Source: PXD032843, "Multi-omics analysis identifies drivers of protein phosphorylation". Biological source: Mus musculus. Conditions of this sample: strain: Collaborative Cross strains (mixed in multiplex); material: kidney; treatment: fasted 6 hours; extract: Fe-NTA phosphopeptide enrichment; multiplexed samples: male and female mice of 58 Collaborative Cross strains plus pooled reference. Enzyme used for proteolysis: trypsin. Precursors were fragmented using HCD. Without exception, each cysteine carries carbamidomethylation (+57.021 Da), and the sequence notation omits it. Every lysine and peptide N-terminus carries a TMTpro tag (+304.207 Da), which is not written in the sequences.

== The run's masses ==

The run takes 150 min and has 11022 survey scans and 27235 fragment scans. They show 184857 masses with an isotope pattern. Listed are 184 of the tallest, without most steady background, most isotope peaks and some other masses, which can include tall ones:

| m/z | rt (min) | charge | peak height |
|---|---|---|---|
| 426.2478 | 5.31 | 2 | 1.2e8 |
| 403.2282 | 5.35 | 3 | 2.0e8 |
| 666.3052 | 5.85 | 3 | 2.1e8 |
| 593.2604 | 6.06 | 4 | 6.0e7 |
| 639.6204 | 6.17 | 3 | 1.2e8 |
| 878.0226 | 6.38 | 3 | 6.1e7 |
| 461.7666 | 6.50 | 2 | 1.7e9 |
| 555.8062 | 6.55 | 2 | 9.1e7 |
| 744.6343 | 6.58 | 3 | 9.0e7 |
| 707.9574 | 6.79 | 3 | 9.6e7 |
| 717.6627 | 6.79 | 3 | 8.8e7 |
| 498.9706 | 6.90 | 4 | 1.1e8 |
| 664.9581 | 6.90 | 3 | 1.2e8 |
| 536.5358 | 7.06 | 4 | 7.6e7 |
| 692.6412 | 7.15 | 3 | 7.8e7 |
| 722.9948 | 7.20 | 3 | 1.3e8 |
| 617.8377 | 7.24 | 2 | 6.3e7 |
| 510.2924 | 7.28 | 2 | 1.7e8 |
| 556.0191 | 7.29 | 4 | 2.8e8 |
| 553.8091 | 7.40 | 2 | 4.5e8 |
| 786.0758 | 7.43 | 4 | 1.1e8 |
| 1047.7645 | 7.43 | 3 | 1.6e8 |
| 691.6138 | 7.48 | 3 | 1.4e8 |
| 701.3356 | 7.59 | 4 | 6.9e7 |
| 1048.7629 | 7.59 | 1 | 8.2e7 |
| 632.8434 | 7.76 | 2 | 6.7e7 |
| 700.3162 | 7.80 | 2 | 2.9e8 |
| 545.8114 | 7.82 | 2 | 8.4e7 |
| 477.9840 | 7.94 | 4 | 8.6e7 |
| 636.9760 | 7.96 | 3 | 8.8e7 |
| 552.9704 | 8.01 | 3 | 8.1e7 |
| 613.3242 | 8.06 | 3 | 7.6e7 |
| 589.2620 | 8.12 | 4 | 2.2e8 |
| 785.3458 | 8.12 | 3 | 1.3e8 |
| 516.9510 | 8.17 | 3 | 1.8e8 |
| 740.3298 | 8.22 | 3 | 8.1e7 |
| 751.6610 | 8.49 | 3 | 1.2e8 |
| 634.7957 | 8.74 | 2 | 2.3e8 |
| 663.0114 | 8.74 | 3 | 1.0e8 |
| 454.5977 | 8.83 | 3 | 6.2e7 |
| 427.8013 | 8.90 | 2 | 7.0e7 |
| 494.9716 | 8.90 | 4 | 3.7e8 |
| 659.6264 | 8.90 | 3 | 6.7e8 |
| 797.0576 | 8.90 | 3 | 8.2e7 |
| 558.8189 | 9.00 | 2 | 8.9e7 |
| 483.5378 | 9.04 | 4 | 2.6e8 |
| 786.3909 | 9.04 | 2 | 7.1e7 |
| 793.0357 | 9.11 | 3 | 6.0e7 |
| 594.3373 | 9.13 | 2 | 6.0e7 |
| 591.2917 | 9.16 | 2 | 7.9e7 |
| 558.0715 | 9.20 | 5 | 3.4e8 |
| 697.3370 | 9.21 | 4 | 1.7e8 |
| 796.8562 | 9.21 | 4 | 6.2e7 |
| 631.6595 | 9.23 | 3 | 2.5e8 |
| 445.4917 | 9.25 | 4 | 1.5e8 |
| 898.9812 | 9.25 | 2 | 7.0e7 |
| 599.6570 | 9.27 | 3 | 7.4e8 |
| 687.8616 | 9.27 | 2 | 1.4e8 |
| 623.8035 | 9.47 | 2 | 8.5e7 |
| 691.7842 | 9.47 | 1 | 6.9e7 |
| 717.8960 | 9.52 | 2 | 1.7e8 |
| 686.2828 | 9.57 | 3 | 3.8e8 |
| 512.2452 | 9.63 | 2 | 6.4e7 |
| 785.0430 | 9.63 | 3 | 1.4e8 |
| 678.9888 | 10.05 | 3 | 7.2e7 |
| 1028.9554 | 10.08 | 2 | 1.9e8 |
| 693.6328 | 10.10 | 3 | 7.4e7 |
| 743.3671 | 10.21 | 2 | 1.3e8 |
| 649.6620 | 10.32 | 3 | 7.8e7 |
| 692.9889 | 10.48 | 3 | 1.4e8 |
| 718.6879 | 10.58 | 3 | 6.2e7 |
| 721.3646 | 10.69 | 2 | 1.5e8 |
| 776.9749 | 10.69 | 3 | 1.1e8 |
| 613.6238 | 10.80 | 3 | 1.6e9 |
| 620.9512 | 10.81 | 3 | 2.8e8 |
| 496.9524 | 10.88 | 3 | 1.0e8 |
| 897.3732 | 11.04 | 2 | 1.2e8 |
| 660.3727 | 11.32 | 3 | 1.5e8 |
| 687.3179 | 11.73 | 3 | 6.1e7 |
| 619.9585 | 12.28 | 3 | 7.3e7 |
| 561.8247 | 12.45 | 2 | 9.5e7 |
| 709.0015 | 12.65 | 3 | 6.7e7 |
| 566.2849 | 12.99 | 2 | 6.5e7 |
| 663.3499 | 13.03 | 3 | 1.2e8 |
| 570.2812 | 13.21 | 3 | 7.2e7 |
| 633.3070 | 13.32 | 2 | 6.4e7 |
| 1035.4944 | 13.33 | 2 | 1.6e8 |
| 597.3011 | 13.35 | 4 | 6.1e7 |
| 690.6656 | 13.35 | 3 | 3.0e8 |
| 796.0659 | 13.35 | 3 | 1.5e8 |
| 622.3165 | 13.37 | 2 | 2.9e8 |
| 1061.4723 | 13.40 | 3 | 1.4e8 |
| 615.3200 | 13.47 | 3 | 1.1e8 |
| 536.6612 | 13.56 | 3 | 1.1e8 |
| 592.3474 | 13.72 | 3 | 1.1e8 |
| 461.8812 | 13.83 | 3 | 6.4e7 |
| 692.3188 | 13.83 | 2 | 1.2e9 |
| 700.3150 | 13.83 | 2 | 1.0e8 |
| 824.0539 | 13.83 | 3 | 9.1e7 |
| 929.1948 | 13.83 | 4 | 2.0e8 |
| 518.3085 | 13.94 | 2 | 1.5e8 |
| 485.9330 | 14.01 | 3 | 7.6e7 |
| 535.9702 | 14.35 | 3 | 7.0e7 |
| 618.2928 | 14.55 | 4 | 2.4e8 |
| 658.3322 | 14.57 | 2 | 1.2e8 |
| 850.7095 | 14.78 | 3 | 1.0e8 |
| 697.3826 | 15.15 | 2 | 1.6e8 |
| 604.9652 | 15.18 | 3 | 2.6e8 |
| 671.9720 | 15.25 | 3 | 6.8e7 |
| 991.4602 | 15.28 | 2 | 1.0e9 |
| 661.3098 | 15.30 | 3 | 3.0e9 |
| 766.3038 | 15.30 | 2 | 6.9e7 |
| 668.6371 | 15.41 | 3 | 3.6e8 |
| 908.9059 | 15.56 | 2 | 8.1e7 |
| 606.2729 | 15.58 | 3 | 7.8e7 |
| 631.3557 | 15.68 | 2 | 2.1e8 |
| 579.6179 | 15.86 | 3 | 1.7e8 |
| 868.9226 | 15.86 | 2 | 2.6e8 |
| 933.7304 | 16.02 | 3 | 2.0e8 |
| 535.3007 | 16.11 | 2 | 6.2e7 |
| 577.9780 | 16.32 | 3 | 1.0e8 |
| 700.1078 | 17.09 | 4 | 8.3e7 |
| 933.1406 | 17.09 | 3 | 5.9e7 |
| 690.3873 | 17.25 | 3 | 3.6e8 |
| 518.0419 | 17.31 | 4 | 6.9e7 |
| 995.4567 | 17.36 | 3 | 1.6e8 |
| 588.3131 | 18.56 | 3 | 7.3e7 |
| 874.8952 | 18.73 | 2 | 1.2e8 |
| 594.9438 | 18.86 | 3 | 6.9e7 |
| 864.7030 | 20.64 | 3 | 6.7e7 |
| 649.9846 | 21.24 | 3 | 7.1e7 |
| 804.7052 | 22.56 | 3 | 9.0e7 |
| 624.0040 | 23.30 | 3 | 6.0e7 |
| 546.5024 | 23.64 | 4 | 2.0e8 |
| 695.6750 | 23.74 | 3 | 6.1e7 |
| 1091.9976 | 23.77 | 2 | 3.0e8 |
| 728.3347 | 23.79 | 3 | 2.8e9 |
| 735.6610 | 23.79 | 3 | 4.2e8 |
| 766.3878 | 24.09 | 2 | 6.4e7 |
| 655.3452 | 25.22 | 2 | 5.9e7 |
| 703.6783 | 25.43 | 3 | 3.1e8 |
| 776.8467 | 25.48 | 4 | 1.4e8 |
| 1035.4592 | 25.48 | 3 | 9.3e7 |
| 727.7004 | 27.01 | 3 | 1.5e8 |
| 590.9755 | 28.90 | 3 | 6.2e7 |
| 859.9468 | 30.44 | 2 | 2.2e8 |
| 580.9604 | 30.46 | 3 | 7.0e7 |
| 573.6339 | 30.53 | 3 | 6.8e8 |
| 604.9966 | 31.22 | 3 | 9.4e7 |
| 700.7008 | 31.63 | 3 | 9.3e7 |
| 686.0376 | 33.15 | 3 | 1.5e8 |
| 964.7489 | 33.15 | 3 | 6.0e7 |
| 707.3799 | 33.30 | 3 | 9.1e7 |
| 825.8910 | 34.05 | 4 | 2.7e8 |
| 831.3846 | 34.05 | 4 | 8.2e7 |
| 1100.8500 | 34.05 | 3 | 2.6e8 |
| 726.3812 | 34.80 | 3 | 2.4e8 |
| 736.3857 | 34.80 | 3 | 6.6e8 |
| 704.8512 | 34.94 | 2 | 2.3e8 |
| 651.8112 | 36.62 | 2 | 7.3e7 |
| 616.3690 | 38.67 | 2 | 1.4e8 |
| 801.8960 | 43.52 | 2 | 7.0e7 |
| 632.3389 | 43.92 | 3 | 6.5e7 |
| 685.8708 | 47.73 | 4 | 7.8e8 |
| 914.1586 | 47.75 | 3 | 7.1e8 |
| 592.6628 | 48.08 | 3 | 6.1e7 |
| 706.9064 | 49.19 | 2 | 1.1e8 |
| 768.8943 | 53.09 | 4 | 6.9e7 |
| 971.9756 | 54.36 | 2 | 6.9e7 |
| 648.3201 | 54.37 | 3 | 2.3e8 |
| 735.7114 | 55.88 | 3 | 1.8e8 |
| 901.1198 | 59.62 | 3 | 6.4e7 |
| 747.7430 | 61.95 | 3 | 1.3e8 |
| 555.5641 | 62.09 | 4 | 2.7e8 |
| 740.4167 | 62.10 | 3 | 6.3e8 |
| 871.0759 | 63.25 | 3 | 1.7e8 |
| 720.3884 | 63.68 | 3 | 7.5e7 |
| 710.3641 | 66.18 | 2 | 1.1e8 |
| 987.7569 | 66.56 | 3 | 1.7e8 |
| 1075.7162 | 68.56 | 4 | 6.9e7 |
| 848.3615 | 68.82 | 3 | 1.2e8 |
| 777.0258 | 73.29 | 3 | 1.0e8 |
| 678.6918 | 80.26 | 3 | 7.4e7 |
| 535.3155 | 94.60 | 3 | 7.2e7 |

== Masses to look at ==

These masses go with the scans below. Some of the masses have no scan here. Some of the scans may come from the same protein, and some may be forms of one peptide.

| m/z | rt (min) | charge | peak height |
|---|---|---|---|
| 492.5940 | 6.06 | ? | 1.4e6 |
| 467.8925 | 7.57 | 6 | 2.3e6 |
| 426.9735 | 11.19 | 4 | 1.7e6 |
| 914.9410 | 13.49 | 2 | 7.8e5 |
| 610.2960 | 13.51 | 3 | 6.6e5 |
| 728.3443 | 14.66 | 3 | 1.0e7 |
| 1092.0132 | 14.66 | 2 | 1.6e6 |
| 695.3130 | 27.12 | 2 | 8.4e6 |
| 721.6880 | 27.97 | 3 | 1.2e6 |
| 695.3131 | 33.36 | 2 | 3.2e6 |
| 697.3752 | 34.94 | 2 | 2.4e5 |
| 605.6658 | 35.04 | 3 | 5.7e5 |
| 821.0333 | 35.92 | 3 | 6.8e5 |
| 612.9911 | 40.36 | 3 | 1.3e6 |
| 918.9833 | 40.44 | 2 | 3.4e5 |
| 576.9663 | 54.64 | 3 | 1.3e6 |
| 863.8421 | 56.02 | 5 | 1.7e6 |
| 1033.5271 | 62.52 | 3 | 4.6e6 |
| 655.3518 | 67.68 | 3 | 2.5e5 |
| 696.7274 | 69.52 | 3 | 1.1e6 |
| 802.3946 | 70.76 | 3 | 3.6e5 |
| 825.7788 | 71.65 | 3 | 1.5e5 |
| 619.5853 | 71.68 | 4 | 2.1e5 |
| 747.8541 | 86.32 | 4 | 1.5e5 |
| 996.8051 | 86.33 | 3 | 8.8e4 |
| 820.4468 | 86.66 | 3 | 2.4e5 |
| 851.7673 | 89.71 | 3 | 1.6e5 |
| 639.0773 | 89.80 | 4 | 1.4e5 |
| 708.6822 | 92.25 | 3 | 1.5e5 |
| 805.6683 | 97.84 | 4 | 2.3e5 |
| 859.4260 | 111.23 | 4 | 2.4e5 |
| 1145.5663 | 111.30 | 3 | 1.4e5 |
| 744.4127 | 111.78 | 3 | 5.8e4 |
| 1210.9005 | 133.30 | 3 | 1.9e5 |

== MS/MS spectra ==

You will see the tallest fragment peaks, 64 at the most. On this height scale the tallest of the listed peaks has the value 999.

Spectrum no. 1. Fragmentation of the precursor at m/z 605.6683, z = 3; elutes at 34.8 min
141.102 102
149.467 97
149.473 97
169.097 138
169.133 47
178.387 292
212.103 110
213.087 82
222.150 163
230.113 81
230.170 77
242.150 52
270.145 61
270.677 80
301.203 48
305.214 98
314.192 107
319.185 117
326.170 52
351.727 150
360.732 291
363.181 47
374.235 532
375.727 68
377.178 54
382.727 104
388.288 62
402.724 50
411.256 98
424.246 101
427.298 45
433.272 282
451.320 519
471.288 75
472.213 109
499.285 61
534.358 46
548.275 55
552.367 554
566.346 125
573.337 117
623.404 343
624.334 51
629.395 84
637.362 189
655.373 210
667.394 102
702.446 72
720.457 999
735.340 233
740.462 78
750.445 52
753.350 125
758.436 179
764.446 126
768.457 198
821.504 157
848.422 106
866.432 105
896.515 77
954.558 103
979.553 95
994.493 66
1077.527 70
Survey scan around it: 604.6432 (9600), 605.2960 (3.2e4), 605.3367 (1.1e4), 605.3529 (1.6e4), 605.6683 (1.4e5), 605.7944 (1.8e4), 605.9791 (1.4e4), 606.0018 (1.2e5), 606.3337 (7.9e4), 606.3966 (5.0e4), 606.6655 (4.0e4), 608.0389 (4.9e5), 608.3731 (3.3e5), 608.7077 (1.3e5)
Fragment assignments:
451.320  y1
552.367  y2
623.404  y3
720.457  y4
360.732  y4++
821.504  y5
411.256  y5++
472.213  b1
753.350  b4
866.432  b5
994.493  b6
534.358  y2-H2O
702.446  y4-H2O
351.727  y4-H2O++
471.288  b2-H3PO4
655.373  b4-H3PO4
735.340  b4-H2O
768.457  b5-H3PO4
848.422  b5-H2O
896.515  b6-H3PO4
1077.527  b7-H2O
141.102  int(PA-CO)
169.097  int(PA)
212.103  int(QT-H2O)
230.113  int(QT)
242.150  int(LQ)
270.145  int(TPA)
624.334  int(PPSLQT)
305.214  intact tag
Best candidate: S(+79.97)PPSLQTPATK
Certainty: 99%
Other contenders: n/a

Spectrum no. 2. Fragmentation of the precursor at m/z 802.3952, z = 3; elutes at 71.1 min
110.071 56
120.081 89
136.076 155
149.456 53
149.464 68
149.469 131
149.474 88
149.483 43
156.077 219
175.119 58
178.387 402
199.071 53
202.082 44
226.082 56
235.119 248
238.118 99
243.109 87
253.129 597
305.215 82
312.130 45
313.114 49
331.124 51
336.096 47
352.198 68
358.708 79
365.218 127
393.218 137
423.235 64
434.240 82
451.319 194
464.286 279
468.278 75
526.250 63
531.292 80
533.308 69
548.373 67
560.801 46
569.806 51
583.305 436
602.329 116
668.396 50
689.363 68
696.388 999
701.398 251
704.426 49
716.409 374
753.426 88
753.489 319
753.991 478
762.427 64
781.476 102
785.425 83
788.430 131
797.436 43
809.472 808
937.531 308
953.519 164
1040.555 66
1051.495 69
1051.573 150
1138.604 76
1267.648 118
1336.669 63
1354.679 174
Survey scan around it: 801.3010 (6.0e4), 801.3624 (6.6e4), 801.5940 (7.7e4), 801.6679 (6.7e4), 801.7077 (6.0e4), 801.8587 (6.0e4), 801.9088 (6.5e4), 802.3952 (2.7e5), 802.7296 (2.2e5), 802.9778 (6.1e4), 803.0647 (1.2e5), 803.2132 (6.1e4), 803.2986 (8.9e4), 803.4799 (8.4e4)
Fragment assignments:
156.077  y1
253.129  y2
352.198  y3
423.235  y4
716.409  y7
358.708  y7++
1051.495  y10
526.250  y10++
468.278  b1
583.305  b2
696.388  b3
809.472  b4
937.531  b5
1051.573  b6
1138.604  b7
1267.648  b8
1354.679  b9
235.119  y2-H2O
785.425  y8-H3PO4
393.218  y8-H3PO4++
953.519  y10-H3PO4
1040.555  y11-H3PO4
1336.669  b9-H2O
668.396  a3
781.476  a4
202.082  int(NS)
243.109  int(QN)
313.114  int(NSE-H2O)
331.124  int(NSE)
336.096  int(PAS(+79.97))
365.218  int(PPVA)
464.286  int(PPVAV)
110.071  H immonium
136.076  Y immonium
305.215  intact tag
Best candidate: YDLIQNSESPAS(+79.97)PPVAVPH
Certainty: 99%
Other contenders: n/a

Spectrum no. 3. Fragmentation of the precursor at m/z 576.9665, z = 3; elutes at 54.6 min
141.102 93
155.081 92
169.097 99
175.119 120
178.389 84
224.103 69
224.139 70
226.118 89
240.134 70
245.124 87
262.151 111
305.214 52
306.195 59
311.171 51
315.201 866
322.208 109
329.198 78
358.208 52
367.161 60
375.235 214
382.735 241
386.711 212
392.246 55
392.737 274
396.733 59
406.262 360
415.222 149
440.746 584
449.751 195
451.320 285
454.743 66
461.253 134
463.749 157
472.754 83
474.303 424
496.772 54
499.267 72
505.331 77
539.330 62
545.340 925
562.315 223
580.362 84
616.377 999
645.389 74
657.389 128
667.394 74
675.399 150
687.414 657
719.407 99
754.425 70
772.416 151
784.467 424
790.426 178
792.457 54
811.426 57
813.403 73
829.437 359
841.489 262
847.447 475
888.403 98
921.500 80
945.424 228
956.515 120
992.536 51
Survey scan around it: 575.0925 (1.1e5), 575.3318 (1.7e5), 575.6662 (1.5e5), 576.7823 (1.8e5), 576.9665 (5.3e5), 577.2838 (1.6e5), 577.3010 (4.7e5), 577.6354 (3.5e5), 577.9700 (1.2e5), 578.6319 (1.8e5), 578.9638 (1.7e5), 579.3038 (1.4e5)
Fragment assignments:
175.119  y1
262.151  y2
375.235  y3
474.303  y4
545.340  y5
616.377  y6
687.414  y7
784.467  y8
392.737  y8++
841.489  y9
956.515  y10
406.262  b1
888.403  b5
945.424  b6
245.124  y2-NH3
358.208  y3-NH3
562.315  b3-H3PO4
675.399  b4-H3PO4
790.426  b5-H3PO4
847.447  b6-H3PO4
141.102  int(PA-CO)
155.081  int(GP)
169.097  int(PA)
226.118  int(GPA)
240.134  int(PAA)
311.171  int(PAAA)
305.214  intact tag
Best candidate: TSS(+79.97)LDGPAAAVLSR
Certainty: 55%
Other contenders: TS(+79.97)SLDGPAAAVLSR, 45%
Positional isomers that this scan does not fully resolve.

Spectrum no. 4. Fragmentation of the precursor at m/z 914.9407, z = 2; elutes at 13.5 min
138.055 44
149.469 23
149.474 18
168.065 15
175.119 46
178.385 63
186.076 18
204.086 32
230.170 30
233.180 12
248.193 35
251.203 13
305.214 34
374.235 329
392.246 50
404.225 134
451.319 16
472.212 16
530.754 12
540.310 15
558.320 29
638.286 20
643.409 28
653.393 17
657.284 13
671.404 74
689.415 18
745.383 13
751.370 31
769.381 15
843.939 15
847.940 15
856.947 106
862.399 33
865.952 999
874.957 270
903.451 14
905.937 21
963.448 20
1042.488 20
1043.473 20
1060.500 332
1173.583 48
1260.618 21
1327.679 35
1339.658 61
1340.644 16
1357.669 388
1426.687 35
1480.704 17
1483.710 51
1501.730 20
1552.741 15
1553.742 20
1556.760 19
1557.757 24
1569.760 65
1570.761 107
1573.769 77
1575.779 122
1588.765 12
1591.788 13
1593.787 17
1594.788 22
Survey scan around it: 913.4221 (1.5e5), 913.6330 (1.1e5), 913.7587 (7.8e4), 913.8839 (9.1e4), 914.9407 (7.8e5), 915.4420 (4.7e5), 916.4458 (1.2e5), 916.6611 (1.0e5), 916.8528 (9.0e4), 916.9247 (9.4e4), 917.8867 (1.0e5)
Fragment assignments:
175.119  y1
404.225  y3
862.399  y8
963.448  y9
1060.500  y10
530.754  y10++
1173.583  y11
1260.618  y12
1357.669  y13
472.212  b1
769.381  b4
1042.488  y10-H2O
1043.473  y10-NH3
1339.658  y13-H2O
1340.644  y13-NH3
558.320  b3-H3PO4
638.286  b3-H2O
671.404  b4-H3PO4
751.370  b4-H2O
1327.679  b11-H3PO4
865.952  p-H3PO4++
905.937  p-H2O++
305.214  intact tag
Best candidate: S(+79.97)PSLPTGGTQDQTR
Certainty: 99%
Other contenders: n/a

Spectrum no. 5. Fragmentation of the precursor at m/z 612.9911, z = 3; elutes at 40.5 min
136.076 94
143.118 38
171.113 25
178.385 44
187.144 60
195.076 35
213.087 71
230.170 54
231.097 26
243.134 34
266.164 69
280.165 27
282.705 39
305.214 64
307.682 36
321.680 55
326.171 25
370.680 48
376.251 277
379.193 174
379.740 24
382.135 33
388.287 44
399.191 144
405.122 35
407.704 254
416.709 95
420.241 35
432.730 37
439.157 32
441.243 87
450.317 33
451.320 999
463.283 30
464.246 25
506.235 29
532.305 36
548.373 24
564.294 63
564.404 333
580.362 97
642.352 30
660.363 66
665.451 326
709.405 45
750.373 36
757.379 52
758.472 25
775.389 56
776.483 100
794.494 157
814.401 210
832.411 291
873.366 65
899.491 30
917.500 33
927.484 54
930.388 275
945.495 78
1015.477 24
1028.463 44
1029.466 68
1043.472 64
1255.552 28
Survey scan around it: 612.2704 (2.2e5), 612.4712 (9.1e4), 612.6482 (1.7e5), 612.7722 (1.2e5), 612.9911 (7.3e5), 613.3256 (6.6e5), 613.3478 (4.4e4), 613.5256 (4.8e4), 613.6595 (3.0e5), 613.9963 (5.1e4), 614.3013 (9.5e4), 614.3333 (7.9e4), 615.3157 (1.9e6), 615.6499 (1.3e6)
Fragment assignments:
451.320  y1
564.404  y2
282.705  y2++
665.451  y3
794.494  y4
376.251  b1
463.283  b2
873.366  b5
930.388  b6
1043.472  b7
776.483  y4-H2O
532.305  b3-H3PO4
660.363  b4-H3PO4
775.389  b5-H3PO4
832.411  b6-H3PO4
945.495  b7-H3PO4
1255.552  b9-H2O
1015.477  a7
143.118  int(GL-CO)
171.113  int(GL)
213.087  int(ET-H2O)
231.097  int(ET)
243.134  int(LE)
305.214  intact tag
Best candidate: ASS(+79.97)QDGLETLK
Certainty: 95%
Other contenders: n/a

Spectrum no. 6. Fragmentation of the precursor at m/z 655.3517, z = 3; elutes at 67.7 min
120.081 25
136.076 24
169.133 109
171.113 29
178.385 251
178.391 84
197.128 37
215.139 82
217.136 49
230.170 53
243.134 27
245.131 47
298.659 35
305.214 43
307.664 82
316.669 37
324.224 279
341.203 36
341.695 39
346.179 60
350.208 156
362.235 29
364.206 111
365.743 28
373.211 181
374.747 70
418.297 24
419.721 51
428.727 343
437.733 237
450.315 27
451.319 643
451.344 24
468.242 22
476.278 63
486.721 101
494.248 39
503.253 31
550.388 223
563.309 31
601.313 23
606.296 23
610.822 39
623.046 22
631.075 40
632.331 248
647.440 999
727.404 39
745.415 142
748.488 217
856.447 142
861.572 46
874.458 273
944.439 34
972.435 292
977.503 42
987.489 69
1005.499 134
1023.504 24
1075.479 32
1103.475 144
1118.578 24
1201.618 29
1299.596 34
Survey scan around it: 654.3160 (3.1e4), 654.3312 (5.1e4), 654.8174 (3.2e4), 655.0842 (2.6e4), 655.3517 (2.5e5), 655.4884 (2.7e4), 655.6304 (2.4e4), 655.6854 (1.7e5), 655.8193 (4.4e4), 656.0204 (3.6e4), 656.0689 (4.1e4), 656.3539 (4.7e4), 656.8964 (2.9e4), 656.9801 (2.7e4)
Fragment assignments:
451.319  y1
550.388  y2
647.440  y3
324.224  y3++
748.488  y4
374.747  y4++
861.572  y5
362.235  b1
476.278  b2
563.309  b3
972.435  b6
1103.475  b7
365.743  y4-H2O++
632.331  b4-H3PO4
745.415  b5-H3PO4
874.458  b6-H3PO4
1005.499  b7-H3PO4
1118.578  b8-H3PO4
1299.596  b9-H2O
944.439  a6
1075.479  a7
169.133  int(PV-CO)
197.128  int(PV)
215.139  int(LT)
217.136  int(ML-CO)
243.134  int(LE)
245.131  int(ML)
346.179  int(MLT)
305.214  intact tag
Best candidate: GNSS(+79.97)LEMLTPVK
Certainty: 95%
Other contenders: n/a

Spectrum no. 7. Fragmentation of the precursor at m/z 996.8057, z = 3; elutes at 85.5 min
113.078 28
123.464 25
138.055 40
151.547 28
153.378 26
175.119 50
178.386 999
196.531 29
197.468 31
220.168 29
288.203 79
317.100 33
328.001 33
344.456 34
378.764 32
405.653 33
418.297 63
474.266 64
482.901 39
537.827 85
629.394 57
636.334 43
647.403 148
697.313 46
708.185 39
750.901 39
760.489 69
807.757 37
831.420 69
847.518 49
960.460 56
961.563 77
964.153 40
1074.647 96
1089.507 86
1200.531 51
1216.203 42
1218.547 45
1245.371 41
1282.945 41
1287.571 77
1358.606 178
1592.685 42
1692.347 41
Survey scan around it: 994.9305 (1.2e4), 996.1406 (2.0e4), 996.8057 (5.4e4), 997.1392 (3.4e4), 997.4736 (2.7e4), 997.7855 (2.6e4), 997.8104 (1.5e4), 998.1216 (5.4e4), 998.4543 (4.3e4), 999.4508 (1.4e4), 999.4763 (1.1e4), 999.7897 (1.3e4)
Fragment assignments:
175.119  y1
288.203  y2
474.266  y4
831.420  y7
960.460  y8
1089.507  y9
1218.547  y10
418.297  b1
647.403  b3
760.489  b4
847.518  b5
961.563  b6
1074.647  b7
1200.531  y10-H2O
1287.571  y11-H3PO4
1358.606  y12-H3PO4
629.394  b3-H2O
964.153  p-H3PO4+++
Best candidate: LQTISNLSENQAS(+79.97)EEEDELGELR
Certainty: 98%
Other contenders: n/a

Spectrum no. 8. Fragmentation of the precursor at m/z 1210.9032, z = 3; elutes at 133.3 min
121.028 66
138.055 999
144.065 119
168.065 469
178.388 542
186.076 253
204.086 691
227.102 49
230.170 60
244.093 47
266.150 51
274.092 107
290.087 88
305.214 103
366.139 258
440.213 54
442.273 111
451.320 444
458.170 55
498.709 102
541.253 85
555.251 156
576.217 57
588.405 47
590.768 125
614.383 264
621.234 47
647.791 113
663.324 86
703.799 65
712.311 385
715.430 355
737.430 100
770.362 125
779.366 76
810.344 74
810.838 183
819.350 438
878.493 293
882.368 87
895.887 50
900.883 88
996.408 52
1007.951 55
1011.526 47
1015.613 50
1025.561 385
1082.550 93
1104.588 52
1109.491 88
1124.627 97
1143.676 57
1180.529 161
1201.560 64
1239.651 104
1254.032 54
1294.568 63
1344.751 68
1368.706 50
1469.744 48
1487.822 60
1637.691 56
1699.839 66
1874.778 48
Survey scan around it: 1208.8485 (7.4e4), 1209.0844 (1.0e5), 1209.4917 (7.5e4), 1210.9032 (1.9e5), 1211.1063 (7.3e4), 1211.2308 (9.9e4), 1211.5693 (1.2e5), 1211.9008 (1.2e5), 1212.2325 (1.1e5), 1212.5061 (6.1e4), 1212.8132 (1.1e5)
Fragment assignments:
451.320  y1
614.383  y2
715.430  y3
878.493  y4
1025.561  y5
1124.627  y6
1239.651  y7
1368.706  y8
1469.744  y9
1699.839  y11
442.273  b1
882.368  b5
996.408  b6
498.709  b6++
1109.491  b7
555.251  b7++
1180.529  b8
590.768  b8++
1294.568  b9
647.791  b9++
712.311  b10++
1254.032  b19++
1011.526  b7-H3PO4
1082.550  b8-H3PO4
663.324  b10-H3PO4++
703.799  b10-NH3++
1637.691  b12-H2O
779.366  b12-H3PO4++
819.350  b12-H2O++
900.883  b13-H2O++
1007.951  b15-H2O++
244.093  int(NE)
305.214  intact tag
Best candidate: HSS(+79.97)ADNLANEMTYITETEDVFYTYK
Certainty: 50%
Other contenders: HS(+79.97)SADNLANEMTYITETEDVFYTYK, 50%
Positional isomers that this scan does not fully resolve.

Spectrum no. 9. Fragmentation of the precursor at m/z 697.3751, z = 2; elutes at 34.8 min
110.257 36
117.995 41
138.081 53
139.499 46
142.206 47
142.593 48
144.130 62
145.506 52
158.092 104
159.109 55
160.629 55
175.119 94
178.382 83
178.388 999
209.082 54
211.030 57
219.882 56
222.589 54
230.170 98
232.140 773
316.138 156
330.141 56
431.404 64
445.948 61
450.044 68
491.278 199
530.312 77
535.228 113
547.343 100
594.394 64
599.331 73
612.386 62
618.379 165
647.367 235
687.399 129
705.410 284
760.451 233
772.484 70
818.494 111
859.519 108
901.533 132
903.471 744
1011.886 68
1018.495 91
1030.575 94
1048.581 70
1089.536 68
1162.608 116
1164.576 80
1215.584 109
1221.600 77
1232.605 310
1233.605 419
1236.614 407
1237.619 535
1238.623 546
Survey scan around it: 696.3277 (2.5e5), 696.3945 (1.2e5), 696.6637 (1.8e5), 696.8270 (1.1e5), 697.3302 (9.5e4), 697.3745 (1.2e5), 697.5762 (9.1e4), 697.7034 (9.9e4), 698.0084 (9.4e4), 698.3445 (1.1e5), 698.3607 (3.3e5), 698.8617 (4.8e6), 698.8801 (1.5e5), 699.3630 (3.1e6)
Fragment assignments:
175.119  y1
232.140  y2
535.228  y5
903.471  y9
1018.495  y10
491.278  b2
647.367  b4
760.451  b5
859.519  b6
1162.608  b9
158.092  y1-NH3
330.141  y3-NH3
Best candidate: ADGVLVGMDGR
Certainty: 95%
Other contenders: n/a

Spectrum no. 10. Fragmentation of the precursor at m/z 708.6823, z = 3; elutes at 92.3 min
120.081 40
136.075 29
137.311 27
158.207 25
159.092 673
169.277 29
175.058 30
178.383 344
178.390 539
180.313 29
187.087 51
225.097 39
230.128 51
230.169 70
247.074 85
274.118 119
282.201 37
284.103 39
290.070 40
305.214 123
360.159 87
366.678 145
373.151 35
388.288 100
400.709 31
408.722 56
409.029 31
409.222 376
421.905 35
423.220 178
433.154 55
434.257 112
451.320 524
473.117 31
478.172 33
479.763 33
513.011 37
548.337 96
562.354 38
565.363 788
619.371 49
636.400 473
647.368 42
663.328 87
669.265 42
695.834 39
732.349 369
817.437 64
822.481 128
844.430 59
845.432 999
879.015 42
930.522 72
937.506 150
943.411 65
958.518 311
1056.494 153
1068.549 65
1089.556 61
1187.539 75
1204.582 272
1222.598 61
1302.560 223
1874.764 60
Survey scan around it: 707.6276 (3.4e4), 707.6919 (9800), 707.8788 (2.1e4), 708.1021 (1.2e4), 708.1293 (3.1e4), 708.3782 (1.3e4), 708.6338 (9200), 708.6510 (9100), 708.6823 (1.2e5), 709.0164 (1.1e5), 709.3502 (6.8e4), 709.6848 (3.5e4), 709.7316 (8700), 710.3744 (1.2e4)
Fragment assignments:
451.320  y1
565.363  y2
636.400  y3
822.481  y4
937.506  y5
1068.549  y6
434.257  b1
663.328  b3
943.411  b5
1056.494  b6
1187.539  b7
1302.560  b8
548.337  y2-NH3
619.371  y3-NH3
732.349  b4-H3PO4
845.432  b5-H3PO4
958.518  b6-H3PO4
1089.556  b7-H3PO4
1204.582  b8-H3PO4
247.074  int(MD)
360.159  int(LMD)
373.151  int(DWA)
433.154  int(MDW)
159.092  W immonium
305.214  intact tag
Best candidate: ENDS(+79.97)LLMDWANK
Certainty: 99%
Other contenders: n/a

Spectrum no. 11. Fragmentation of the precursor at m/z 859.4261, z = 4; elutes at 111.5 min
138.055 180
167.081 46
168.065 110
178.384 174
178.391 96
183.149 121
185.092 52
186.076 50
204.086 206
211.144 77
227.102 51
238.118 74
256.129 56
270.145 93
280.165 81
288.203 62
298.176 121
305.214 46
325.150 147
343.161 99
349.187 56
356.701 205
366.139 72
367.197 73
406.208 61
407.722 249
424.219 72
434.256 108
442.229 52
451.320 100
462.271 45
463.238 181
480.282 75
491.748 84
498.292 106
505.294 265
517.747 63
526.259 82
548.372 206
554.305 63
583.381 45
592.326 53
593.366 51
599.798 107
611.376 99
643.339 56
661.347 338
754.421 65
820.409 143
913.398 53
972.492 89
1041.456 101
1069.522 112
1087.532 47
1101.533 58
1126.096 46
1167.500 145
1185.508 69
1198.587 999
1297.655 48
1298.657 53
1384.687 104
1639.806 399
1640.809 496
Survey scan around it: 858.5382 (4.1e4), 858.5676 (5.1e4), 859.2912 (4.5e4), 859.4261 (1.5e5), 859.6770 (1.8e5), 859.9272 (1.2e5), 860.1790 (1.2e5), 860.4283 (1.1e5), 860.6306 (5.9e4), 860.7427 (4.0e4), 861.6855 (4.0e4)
Fragment assignments:
288.203  y2
554.305  y4
754.421  y6
972.492  y8
1101.533  y9
1198.587  y10
599.798  y10++
1297.655  y11
1384.687  y12
1639.806  y15
820.409  y15++
434.256  b1
505.294  b2
592.326  b3
913.398  b6
1041.456  b7
1185.508  b9
661.347  b4-H3PO4
1087.532  b9-H3PO4
1167.500  b9-H2O
167.081  int(SP-H2O)
183.149  int(PL-CO)
185.092  int(SP)
211.144  int(PL)
227.102  int(PE)
238.118  int(PSA-H2O)
256.129  int(PSA)
280.165  int(SPL-H2O)
298.176  int(SPL)
343.161  int(PSAS)
442.229  int(PSASV)
498.292  int(PLSSL)
611.376  int(PLSSLL)
305.214  intact tag
1298.657  y11 iso1
1640.809  y15 iso1
Best candidate: EASS(+79.97)PGQGSPLSSLLPSASVPESMTVHELR
Certainty: 95%
Other contenders: n/a

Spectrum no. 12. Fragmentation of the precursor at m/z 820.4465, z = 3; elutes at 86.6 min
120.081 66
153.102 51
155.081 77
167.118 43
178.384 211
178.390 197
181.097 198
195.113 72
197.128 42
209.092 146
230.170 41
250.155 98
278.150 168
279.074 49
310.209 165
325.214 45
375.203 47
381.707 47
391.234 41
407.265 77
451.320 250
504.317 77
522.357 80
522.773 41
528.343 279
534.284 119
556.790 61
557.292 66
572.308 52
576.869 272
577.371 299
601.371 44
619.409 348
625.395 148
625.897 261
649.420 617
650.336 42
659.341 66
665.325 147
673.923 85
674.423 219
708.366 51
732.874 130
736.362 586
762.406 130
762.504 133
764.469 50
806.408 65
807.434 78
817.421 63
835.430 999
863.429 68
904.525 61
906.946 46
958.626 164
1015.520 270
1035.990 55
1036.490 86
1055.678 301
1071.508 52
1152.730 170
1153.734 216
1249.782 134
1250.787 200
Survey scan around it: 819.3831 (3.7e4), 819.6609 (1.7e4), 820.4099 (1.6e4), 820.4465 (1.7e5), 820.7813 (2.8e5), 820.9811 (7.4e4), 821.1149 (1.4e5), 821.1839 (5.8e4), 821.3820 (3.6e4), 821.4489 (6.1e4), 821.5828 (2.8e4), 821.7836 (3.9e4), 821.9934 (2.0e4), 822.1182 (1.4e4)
Fragment assignments:
451.320  y1
649.420  y3
325.214  y3++
762.504  y4
958.626  y6
1055.678  y7
528.343  y7++
1152.730  y8
576.869  y8++
1249.782  y9
625.395  y9++
673.923  y10++
534.284  b2
665.325  b3
736.362  b4
835.430  b5
817.421  b5-H2O
1015.520  b7-H3PO4
708.366  a4
807.434  a5
167.118  int(PP-CO)
195.113  int(PP)
197.128  int(VP)
279.074  int(PT(+79.97))
310.209  int(PVL)
391.234  int(PPPV)
407.265  int(PPVL)
504.317  int(PPPVL)
601.371  int(PPPPVL)
577.371  y8++ iso1
1153.734  y8 iso1
1250.787  y9 iso1
Best candidate: NDMAVPT(+79.97)PPPPPVLPTK
Certainty: 99%
Other contenders: n/a

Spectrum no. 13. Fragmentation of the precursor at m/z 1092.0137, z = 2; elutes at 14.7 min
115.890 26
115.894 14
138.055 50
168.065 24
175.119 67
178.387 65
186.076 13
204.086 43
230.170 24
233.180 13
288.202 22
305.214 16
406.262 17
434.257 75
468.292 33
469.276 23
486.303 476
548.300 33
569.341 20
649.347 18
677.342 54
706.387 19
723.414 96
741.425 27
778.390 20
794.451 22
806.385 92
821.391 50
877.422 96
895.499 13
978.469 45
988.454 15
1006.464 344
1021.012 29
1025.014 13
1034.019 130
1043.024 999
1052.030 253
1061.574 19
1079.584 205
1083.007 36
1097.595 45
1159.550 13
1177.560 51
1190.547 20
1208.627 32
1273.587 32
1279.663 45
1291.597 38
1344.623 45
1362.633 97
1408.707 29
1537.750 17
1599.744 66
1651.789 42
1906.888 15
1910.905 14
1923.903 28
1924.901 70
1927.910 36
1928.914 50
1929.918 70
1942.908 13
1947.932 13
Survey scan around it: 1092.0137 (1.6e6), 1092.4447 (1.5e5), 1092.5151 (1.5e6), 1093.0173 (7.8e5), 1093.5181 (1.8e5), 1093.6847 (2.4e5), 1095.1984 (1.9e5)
Fragment assignments:
175.119  y1
288.202  y2
486.303  y4
821.391  y7
1177.560  y11
434.257  b1
548.300  b2
677.342  b3
806.385  b4
877.422  b5
1006.464  b6
1190.547  b8
1291.597  b9
1362.633  b10
468.292  y4-H2O
469.276  y4-NH3
569.341  y5-H3PO4
723.414  y7-H3PO4
794.451  y8-H3PO4
895.499  y9-H3PO4
1079.584  y11-H3PO4
1159.550  y11-H2O
1208.627  y12-H3PO4
1279.663  y13-H3PO4
1408.707  y14-H3PO4
1537.750  y15-H3PO4
1651.789  y16-H3PO4
988.454  b6-H2O
1273.587  b9-H2O
1344.623  b10-H2O
1599.744  b13-H3PO4
406.262  a1
649.347  a3
778.390  a4
978.469  a6
1043.024  p-H3PO4++
1083.007  p-H2O++
305.214  intact tag
Best candidate: ENEEAEPSTAPGT(+79.97)PTLR
Certainty: 99%
Other contenders: n/a

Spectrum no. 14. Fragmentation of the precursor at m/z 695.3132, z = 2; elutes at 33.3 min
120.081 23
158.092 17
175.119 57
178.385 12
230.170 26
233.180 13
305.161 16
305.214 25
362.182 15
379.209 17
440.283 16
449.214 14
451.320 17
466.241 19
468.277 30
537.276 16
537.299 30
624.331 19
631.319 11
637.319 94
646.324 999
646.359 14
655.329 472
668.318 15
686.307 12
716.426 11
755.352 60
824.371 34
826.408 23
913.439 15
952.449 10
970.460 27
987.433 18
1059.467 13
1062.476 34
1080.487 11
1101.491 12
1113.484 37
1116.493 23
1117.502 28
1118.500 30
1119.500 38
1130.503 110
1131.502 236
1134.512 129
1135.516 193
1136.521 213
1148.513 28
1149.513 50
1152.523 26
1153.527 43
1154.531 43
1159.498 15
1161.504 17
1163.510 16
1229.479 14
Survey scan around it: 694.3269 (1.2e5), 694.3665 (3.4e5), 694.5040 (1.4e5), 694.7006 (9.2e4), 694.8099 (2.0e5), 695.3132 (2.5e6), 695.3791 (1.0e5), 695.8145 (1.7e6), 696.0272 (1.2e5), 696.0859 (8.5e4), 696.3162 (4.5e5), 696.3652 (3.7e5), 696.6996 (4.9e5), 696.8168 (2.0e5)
Fragment assignments:
175.119  y1
379.209  y3
466.241  y4
537.276  y5
668.318  y6
755.352  y7
468.277  b1
158.092  y1-NH3
305.161  y2-NH3
362.182  y3-NH3
449.214  y4-NH3
824.371  y8-H3PO4
537.299  b2-H3PO4
624.331  b3-H3PO4
826.408  b5-H3PO4
913.439  b6-H3PO4
970.460  b7-H3PO4
440.283  a1
646.324  p-H3PO4++
686.307  p-H2O++
120.081  F immonium
305.214  intact tag
Best candidate: YS(+79.97)SMASGFR
Certainty: 90%
Other contenders: YSS(+79.97)MASGFR, 10%
Positional isomers that this scan does not fully resolve.

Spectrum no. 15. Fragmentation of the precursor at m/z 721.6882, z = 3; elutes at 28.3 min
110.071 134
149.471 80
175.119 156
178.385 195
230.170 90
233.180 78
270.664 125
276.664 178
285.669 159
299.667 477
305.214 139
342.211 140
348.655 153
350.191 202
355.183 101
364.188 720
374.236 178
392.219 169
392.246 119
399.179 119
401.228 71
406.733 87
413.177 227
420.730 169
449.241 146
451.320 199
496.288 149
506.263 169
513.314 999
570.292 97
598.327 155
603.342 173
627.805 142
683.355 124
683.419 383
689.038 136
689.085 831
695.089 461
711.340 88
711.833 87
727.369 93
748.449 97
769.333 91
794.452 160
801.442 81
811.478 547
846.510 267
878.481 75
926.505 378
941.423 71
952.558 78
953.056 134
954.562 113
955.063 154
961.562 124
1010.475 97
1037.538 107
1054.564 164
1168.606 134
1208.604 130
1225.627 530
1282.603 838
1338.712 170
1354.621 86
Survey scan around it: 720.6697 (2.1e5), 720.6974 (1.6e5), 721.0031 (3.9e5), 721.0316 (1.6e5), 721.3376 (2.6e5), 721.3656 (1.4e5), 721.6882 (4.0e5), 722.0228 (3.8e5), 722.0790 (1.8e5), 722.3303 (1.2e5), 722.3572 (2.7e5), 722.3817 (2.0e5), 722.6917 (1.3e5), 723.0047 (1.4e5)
Fragment assignments:
175.119  y1
513.314  y4
683.419  y6
342.211  y6++
811.478  y7
926.505  y8
1054.564  y9
1168.606  y10
1225.627  y11
1338.712  y12
392.246  b1
348.655  b3++
413.177  b4++
769.333  b11++
496.288  y4-NH3
794.452  y7-NH3
1037.538  y9-NH3
1208.604  y11-NH3
598.327  b3-H3PO4
299.667  b3-H3PO4++
727.369  b4-H3PO4
364.188  b4-H3PO4++
420.730  b5-H3PO4++
449.241  b6-H3PO4++
506.263  b7-H3PO4++
570.292  b8-H3PO4++
627.805  b9-H3PO4++
110.071  H immonium
305.214  intact tag
Best candidate: SS(+79.97)HELGNQDQGIPQLR
Certainty: 55%
Other contenders: S(+79.97)SHELGNQDQGIPQLR, 40%
Positional isomers that this scan does not fully resolve.

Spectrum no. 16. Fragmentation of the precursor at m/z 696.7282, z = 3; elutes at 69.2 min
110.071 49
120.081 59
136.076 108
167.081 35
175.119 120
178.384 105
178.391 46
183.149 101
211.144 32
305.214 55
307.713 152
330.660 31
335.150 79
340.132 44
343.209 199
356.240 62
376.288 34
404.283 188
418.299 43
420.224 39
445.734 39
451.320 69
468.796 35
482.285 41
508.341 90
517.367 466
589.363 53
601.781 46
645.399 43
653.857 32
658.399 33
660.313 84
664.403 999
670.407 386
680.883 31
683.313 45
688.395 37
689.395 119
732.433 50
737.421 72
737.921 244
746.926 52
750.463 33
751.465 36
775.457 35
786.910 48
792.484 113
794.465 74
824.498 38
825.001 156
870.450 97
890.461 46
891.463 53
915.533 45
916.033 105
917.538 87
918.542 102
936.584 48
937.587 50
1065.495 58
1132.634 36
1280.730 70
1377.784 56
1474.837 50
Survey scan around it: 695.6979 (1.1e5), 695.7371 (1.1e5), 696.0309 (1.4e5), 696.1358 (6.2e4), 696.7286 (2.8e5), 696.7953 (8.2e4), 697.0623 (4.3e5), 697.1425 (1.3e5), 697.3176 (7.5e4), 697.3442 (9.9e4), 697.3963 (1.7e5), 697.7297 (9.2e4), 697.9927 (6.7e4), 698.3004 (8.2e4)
Fragment assignments:
175.119  y1
343.209  y3
890.461  y7
445.734  y7++
404.283  b1
517.367  b2
936.584  b7
792.484  y7-H3PO4
737.421  y14-H3PO4++
824.498  b13-H3PO4++
376.288  a1
420.224  int(PPPAG)
136.076  Y immonium
305.214  intact tag
891.463  y7 iso1
937.587  b7 iso1
Best candidate: VLPPPAGYVPIRT(+79.97)PAR
Certainty: 90%
Other contenders: n/a

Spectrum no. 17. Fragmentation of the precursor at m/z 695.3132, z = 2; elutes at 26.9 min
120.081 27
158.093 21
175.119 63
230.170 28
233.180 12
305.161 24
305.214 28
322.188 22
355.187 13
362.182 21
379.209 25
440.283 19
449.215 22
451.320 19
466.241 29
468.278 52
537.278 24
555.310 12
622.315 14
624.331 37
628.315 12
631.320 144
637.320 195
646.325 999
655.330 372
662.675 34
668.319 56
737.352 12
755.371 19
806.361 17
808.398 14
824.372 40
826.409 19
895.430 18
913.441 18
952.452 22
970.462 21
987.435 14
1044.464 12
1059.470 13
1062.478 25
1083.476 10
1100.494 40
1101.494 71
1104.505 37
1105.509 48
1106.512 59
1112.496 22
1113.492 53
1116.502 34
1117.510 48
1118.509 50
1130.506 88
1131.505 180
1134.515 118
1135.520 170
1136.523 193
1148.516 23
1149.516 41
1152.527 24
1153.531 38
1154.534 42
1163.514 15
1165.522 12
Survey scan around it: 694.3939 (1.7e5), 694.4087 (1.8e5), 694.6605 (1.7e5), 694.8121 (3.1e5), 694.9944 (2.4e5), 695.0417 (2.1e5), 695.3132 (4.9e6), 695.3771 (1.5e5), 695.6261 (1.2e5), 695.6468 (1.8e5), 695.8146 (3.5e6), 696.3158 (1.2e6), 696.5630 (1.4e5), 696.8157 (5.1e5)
Same precursor as scan 14, but 6 min earlier. A modification may sit on another residue here, which would move the fragments between the two sites. Recurring here: scan 14's b1, y1, y3, y4, y5 and y6.
Fragment assignments:
175.119  y1
322.188  y2
379.209  y3
466.241  y4
537.278  y5
668.319  y6
468.278  b1
555.310  b2
158.093  y1-NH3
305.161  y2-NH3
362.182  y3-NH3
449.215  y4-NH3
824.372  y8-H3PO4
624.331  b3-H3PO4
755.371  b4-H3PO4
826.409  b5-H3PO4
913.441  b6-H3PO4
970.462  b7-H3PO4
440.283  a1
646.325  p-H3PO4++
120.081  F immonium
305.214  intact tag
Best candidate: YSS(+79.97)MASGFR
Certainty: 99%
Other contenders: n/a

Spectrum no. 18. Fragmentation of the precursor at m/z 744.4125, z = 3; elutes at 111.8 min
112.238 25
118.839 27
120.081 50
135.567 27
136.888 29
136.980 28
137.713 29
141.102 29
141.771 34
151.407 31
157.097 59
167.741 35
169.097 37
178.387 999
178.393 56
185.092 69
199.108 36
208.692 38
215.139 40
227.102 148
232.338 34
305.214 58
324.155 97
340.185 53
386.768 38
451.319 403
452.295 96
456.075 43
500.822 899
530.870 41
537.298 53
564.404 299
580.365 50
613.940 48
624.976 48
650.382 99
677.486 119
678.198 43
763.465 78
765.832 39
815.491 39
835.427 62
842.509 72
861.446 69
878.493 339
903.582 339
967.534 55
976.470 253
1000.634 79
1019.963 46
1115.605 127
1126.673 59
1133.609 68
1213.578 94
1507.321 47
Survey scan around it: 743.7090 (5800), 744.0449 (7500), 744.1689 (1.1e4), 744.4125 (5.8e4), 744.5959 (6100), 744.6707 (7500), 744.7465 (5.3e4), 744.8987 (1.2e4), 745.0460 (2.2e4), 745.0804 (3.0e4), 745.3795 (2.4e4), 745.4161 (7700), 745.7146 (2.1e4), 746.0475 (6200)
Fragment assignments:
451.319  y1
564.404  y2
677.486  y3
903.582  y5
452.295  y5++
1000.634  y6
500.822  y6++
861.446  b4
976.470  b5
537.298  b2-H3PO4
650.382  b3-H3PO4
763.465  b4-H3PO4
878.493  b5-H3PO4
1133.609  b8-H3PO4
1213.578  b8-H2O
141.102  int(PA-CO)
157.097  int(SP-CO)
169.097  int(PA)
185.092  int(SP)
199.108  int(PE-CO)
227.102  int(PE)
324.155  int(PPE)
340.185  int(PEL)
305.214  intact tag
Best candidate: YS(+79.97)LIDPASPPELLK
Certainty: 99%
Other contenders: n/a

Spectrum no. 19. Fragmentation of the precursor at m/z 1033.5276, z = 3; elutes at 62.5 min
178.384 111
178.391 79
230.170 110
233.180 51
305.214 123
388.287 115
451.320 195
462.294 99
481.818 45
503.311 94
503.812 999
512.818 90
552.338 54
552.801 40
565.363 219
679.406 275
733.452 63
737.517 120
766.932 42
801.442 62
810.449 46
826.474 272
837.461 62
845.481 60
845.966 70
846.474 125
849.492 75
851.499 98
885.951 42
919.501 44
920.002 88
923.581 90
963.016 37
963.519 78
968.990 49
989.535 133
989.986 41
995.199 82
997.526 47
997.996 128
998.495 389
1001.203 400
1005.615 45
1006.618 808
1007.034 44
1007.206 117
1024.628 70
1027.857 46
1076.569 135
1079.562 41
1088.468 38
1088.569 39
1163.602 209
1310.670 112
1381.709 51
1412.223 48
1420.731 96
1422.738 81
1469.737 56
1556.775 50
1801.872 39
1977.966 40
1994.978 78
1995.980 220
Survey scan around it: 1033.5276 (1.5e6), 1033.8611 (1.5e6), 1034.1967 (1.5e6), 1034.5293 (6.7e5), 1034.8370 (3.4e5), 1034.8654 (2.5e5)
Fragment assignments:
451.320  y1
565.363  y2
679.406  y3
826.474  y4
989.535  y5
1076.569  y6
1163.602  y7
1310.670  y8
1381.709  y9
1994.978  y16
997.996  y16++
737.517  b1
923.581  b3
462.294  b3++
552.801  b4++
1977.966  y16-NH3
1006.618  b4-H3PO4
503.812  b4-H3PO4++
552.338  b5-H3PO4++
766.932  b10-H3PO4++
810.449  b11-H3PO4++
845.966  b12-H3PO4++
885.951  b12-H2O++
919.501  b13-H3PO4++
963.016  b14-H3PO4++
1027.857  p-NH3+++
305.214  intact tag
846.474  b12-H3PO4++ iso1
920.002  b13-H3PO4++ iso1
963.519  b14-H3PO4++ iso1
Best candidate: KGET(+79.97)PPSGTSSAFSSYFNNK
Certainty: 95%
Other contenders: n/a

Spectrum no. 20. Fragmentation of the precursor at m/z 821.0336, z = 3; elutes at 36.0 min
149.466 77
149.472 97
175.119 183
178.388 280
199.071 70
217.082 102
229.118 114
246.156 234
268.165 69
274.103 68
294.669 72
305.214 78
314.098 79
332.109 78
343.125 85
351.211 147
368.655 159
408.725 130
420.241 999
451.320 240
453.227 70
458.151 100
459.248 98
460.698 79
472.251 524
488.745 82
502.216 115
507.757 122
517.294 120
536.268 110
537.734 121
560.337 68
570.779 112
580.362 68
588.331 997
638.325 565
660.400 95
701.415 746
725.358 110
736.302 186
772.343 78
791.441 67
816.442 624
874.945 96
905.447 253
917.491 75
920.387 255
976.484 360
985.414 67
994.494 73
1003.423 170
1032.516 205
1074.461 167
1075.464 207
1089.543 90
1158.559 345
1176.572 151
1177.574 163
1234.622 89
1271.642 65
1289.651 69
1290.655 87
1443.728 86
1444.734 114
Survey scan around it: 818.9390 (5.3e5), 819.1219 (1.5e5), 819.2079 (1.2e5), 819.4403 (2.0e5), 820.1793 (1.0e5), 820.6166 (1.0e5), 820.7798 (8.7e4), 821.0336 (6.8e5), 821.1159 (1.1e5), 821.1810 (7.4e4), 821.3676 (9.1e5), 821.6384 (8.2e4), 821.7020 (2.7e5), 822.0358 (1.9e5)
Fragment assignments:
175.119  y1
246.156  y2
472.251  y4
736.302  y6
368.655  y6++
920.387  y8
460.698  y8++
420.241  b1
517.294  b2
588.331  b3
701.415  b4
816.442  b5
917.491  b6
1032.516  b7
1089.543  b8
1176.572  b9
1289.651  b10
638.325  y6-H3PO4
725.358  y7-H3PO4
1003.423  y9-H3PO4
502.216  y9-H3PO4++
1074.461  y10-H3PO4
537.734  y10-H3PO4++
1158.559  b9-H2O
1271.642  b10-H2O
1443.728  b12-H3PO4
560.337  a3
199.071  int(DT-H2O)
217.082  int(DT)
229.118  int(LD)
274.103  int(TN(+0.98)G)
314.098  int(DTN(+0.98)-H2O)
332.109  int(DTN(+0.98))
305.214  intact tag
1075.464  y10-H3PO4 iso1
1177.574  b9 iso1
1290.655  b10 iso1
1444.734  b12-H3PO4 iso1
Best candidate: DPALDTN(+0.98)GSLAT(+79.97)PSPS(+79.97)PEAR
Certainty: 90%
Other contenders: n/a

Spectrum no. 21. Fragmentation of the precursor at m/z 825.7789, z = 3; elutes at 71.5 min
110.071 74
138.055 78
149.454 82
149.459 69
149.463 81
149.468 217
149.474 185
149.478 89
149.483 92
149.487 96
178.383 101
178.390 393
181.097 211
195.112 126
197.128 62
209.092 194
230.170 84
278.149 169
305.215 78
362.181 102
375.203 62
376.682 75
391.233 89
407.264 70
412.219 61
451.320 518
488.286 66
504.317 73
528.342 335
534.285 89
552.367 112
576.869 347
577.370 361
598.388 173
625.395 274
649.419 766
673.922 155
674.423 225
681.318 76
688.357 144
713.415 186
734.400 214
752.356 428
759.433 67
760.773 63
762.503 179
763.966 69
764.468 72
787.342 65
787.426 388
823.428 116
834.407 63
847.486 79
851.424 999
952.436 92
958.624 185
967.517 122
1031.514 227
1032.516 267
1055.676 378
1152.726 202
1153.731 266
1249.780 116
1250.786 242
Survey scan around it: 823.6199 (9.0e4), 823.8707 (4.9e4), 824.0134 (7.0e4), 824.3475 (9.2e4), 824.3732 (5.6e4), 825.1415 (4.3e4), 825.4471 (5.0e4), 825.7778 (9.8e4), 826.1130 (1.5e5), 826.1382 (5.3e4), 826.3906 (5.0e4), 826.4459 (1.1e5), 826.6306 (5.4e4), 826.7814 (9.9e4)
Against scan 12, the neutral mass is about 16.00 Da heavier. The peaks in common include scan 12's y6, y7, y7++, y8, y8++, y9, y9++ and y10++. Moved by the same mass: that scan's b3 to 681.318, b4 to 752.356, b5 to 851.424.
Fragment assignments:
451.320  y1
552.367  y2
649.419  y3
762.503  y4
958.624  y6
1055.676  y7
528.342  y7++
1152.726  y8
576.869  y8++
1249.780  y9
625.395  y9++
673.922  y10++
534.285  b2
681.318  b3
752.356  b4
851.424  b5
763.966  y12-H3PO4++
688.357  b4-CH4SO
787.426  b5-CH4SO
1031.514  b7-H3PO4
823.428  a5
195.112  int(PP)
197.128  int(VP)
391.233  int(PPPV)
407.264  int(PPVL)
488.286  int(PPPPV)
504.317  int(PPPVL)
305.215  intact tag
577.370  y8++ iso1
674.423  y10++ iso1
764.468  y12-H3PO4++ iso1
1032.516  b7-H3PO4 iso1
1153.731  y8 iso1
Best candidate: NDM(+15.99)AVPT(+79.97)PPPPPVLPTK
Certainty: 99%
Other contenders: n/a

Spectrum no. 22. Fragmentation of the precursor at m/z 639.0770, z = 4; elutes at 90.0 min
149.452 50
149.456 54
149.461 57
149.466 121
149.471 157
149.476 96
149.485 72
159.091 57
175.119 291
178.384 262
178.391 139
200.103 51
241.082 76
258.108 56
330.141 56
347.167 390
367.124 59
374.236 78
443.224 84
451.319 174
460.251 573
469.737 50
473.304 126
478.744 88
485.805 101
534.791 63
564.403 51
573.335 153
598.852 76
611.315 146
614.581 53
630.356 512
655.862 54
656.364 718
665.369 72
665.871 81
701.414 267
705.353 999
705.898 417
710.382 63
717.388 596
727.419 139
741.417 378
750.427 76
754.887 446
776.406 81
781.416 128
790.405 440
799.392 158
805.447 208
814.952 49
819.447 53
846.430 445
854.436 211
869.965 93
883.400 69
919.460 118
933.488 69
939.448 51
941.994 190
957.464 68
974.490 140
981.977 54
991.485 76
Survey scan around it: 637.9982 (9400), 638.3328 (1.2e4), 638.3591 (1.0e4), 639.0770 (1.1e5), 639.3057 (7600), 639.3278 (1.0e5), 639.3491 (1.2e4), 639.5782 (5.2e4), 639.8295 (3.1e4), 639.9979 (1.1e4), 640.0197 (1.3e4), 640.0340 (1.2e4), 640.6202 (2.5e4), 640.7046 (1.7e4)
Fragment assignments:
175.119  y1
347.167  y3
460.251  y4
573.335  y5
630.356  y6
717.388  y7
846.430  y8
974.490  y9
799.392  b4
534.791  b6++
705.353  b9++
754.887  b10++
790.405  b11++
854.436  b12++
330.141  y3-NH3
443.224  y4-NH3
957.464  y9-NH3
478.744  y9-H2O++
473.304  b2-H3PO4
701.414  b4-H3PO4
485.805  b6-H3PO4++
598.852  b8-H3PO4++
705.898  b10-H3PO4++
741.417  b11-H3PO4++
805.447  b12-H3PO4++
869.965  b13-H3PO4++
941.994  b15-H3PO4++
981.977  b15-H2O++
656.364  a3
614.581  p-H3PO4++++
200.103  int(AQ)
258.108  int(QE)
Best candidate: S(+79.97)VIDLRPEDVAQESGILGDR
Certainty: 99%
Other contenders: n/a

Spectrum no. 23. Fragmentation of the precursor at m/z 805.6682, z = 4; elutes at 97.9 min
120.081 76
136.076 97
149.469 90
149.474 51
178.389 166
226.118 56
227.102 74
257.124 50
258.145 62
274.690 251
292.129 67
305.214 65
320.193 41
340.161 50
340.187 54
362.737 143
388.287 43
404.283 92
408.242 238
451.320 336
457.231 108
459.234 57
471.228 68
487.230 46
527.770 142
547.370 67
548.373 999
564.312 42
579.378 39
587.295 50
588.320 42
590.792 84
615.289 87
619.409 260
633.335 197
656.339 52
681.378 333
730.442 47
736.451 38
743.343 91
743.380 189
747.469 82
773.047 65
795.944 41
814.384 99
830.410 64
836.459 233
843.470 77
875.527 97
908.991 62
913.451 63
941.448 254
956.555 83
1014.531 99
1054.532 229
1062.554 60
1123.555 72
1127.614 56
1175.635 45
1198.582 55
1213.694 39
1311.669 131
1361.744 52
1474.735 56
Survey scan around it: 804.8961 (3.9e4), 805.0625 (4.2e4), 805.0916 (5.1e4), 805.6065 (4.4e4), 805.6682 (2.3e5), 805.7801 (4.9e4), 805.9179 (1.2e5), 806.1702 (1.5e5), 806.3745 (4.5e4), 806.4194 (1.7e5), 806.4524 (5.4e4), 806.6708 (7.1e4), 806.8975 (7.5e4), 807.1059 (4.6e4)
Fragment assignments:
451.320  y1
548.373  y2
274.690  y2++
619.409  y3
747.469  y4
875.527  y6
1361.744  y12
681.378  y12++
404.283  b1
564.312  b2
941.448  b5
1054.532  b6
1198.582  b8
1311.669  b9
1474.735  b10
730.442  y4-NH3
633.335  b3-H3PO4
843.470  b5-H3PO4
956.555  b6-H3PO4
1123.555  b7-H2O
1213.694  b9-H3PO4
913.451  a5
226.118  int(GAP)
257.124  int(QGA)
258.145  int(ISG)
292.129  int(YQ)
340.161  int(PGAGG)
487.230  int(PGAGGF)
120.081  F immonium
136.076  Y immonium
305.214  intact tag
Best candidate: VCS(+79.97)PIISGLYQGAGAPGAGGFGAQAPK
Certainty: 99%
Other contenders: n/a

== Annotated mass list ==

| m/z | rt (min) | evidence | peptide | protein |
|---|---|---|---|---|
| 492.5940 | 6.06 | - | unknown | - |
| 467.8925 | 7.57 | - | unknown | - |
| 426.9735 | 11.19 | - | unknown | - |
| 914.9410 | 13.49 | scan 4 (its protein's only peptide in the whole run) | S(+79.97)PSLPTGGTQDQTR | Shroom4 (rests on one peptide) |
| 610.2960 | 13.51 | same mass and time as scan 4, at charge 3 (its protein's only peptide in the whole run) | S(+79.97)PSLPTGGTQDQTR | Shroom4 (rests on one peptide) |
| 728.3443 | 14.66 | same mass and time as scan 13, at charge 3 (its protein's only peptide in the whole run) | ENEEAEPSTAPGT(+79.97)PTLR | Abcc4 (rests on one peptide) |
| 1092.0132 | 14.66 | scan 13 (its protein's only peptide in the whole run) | ENEEAEPSTAPGT(+79.97)PTLR | Abcc4 (rests on one peptide) |
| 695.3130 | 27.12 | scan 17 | YSS(+79.97)MASGFR | Pdzk1ip1 |
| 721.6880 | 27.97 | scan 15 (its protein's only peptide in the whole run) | SS(+79.97)HELGNQDQGIPQLR (site uncertain) | Gimap4 (rests on one peptide) |
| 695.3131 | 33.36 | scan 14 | YS(+79.97)SMASGFR (site uncertain) | Pdzk1ip1 |
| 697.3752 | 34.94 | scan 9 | ADGVLVGMDGR | Pdzk1ip1 |
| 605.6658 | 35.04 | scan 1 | S(+79.97)PPSLQTPATK | Mta3 |
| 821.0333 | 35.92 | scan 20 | DPALDTN(+0.98)GSLAT(+79.97)PSPS(+79.97)PEAR | Ldb3 |
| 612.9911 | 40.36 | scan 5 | ASS(+79.97)QDGLETLK | Mdm1 |
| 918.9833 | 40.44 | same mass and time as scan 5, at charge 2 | ASS(+79.97)QDGLETLK | Mdm1 |
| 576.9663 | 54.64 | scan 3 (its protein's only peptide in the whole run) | TSS(+79.97)LDGPAAAVLSR (site uncertain) | Arhgap22 (rests on one peptide) |
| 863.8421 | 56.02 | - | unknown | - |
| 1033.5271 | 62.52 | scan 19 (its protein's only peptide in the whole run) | KGET(+79.97)PPSGTSSAFSSYFNNK | Dab2 (rests on one peptide) |
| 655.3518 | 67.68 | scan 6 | GNSS(+79.97)LEMLTPVK | Mdm1 |
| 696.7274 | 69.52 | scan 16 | VLPPPAGYVPIRT(+79.97)PAR | Sf3b1 |
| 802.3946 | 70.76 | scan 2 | YDLIQNSESPAS(+79.97)PPVAVPH | Tnrc6c |
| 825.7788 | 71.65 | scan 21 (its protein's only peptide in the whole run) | NDM(+15.99)AVPT(+79.97)PPPPPVLPTK | Med15 (rests on one peptide) |
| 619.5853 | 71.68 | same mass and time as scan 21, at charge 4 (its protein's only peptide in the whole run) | NDM(+15.99)AVPT(+79.97)PPPPPVLPTK | Med15 (rests on one peptide) |
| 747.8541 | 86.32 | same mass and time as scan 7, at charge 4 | LQTISNLSENQAS(+79.97)EEEDELGELR | Ppp1r1b |
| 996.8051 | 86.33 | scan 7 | LQTISNLSENQAS(+79.97)EEEDELGELR | Ppp1r1b |
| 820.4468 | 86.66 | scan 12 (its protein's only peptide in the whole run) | NDMAVPT(+79.97)PPPPPVLPTK | Med15 (rests on one peptide) |
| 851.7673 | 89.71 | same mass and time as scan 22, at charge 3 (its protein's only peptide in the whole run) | S(+79.97)VIDLRPEDVAQESGILGDR | Sytl4 (rests on one peptide) |
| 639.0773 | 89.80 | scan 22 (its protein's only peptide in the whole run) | S(+79.97)VIDLRPEDVAQESGILGDR | Sytl4 (rests on one peptide) |
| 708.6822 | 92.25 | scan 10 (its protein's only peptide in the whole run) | ENDS(+79.97)LLMDWANK | Trpm4 (rests on one peptide) |
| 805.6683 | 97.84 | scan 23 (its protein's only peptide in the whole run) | VCS(+79.97)PIISGLYQGAGAPGAGGFGAQAPK | Hspa1a (rests on one peptide) |
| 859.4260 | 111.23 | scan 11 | EASS(+79.97)PGQGSPLSSLLPSASVPESMTVHELR | Snx29 |
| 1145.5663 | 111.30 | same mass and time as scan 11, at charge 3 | EASS(+79.97)PGQGSPLSSLLPSASVPESMTVHELR | Snx29 |
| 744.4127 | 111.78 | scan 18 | YS(+79.97)LIDPASPPELLK | Clip2 |
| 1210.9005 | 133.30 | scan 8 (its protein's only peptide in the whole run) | HSS(+79.97)ADNLANEMTYITETEDVFYTYK (site uncertain) | Ptpn3 (rests on one peptide) |

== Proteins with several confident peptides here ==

- Scans 5 and 6: 2 peptides of Nuclear protein MDM1 (Mdm1, Q9D067). These scans cover residues 259-270 and 554-564 of its 708 residues.
- Scans 9, 14 and 17: 2 peptides of PDZK1-interacting protein 1 (Pdzk1ip1, Q9CQH0). These scans cover residues 72-91 of its 114 residues.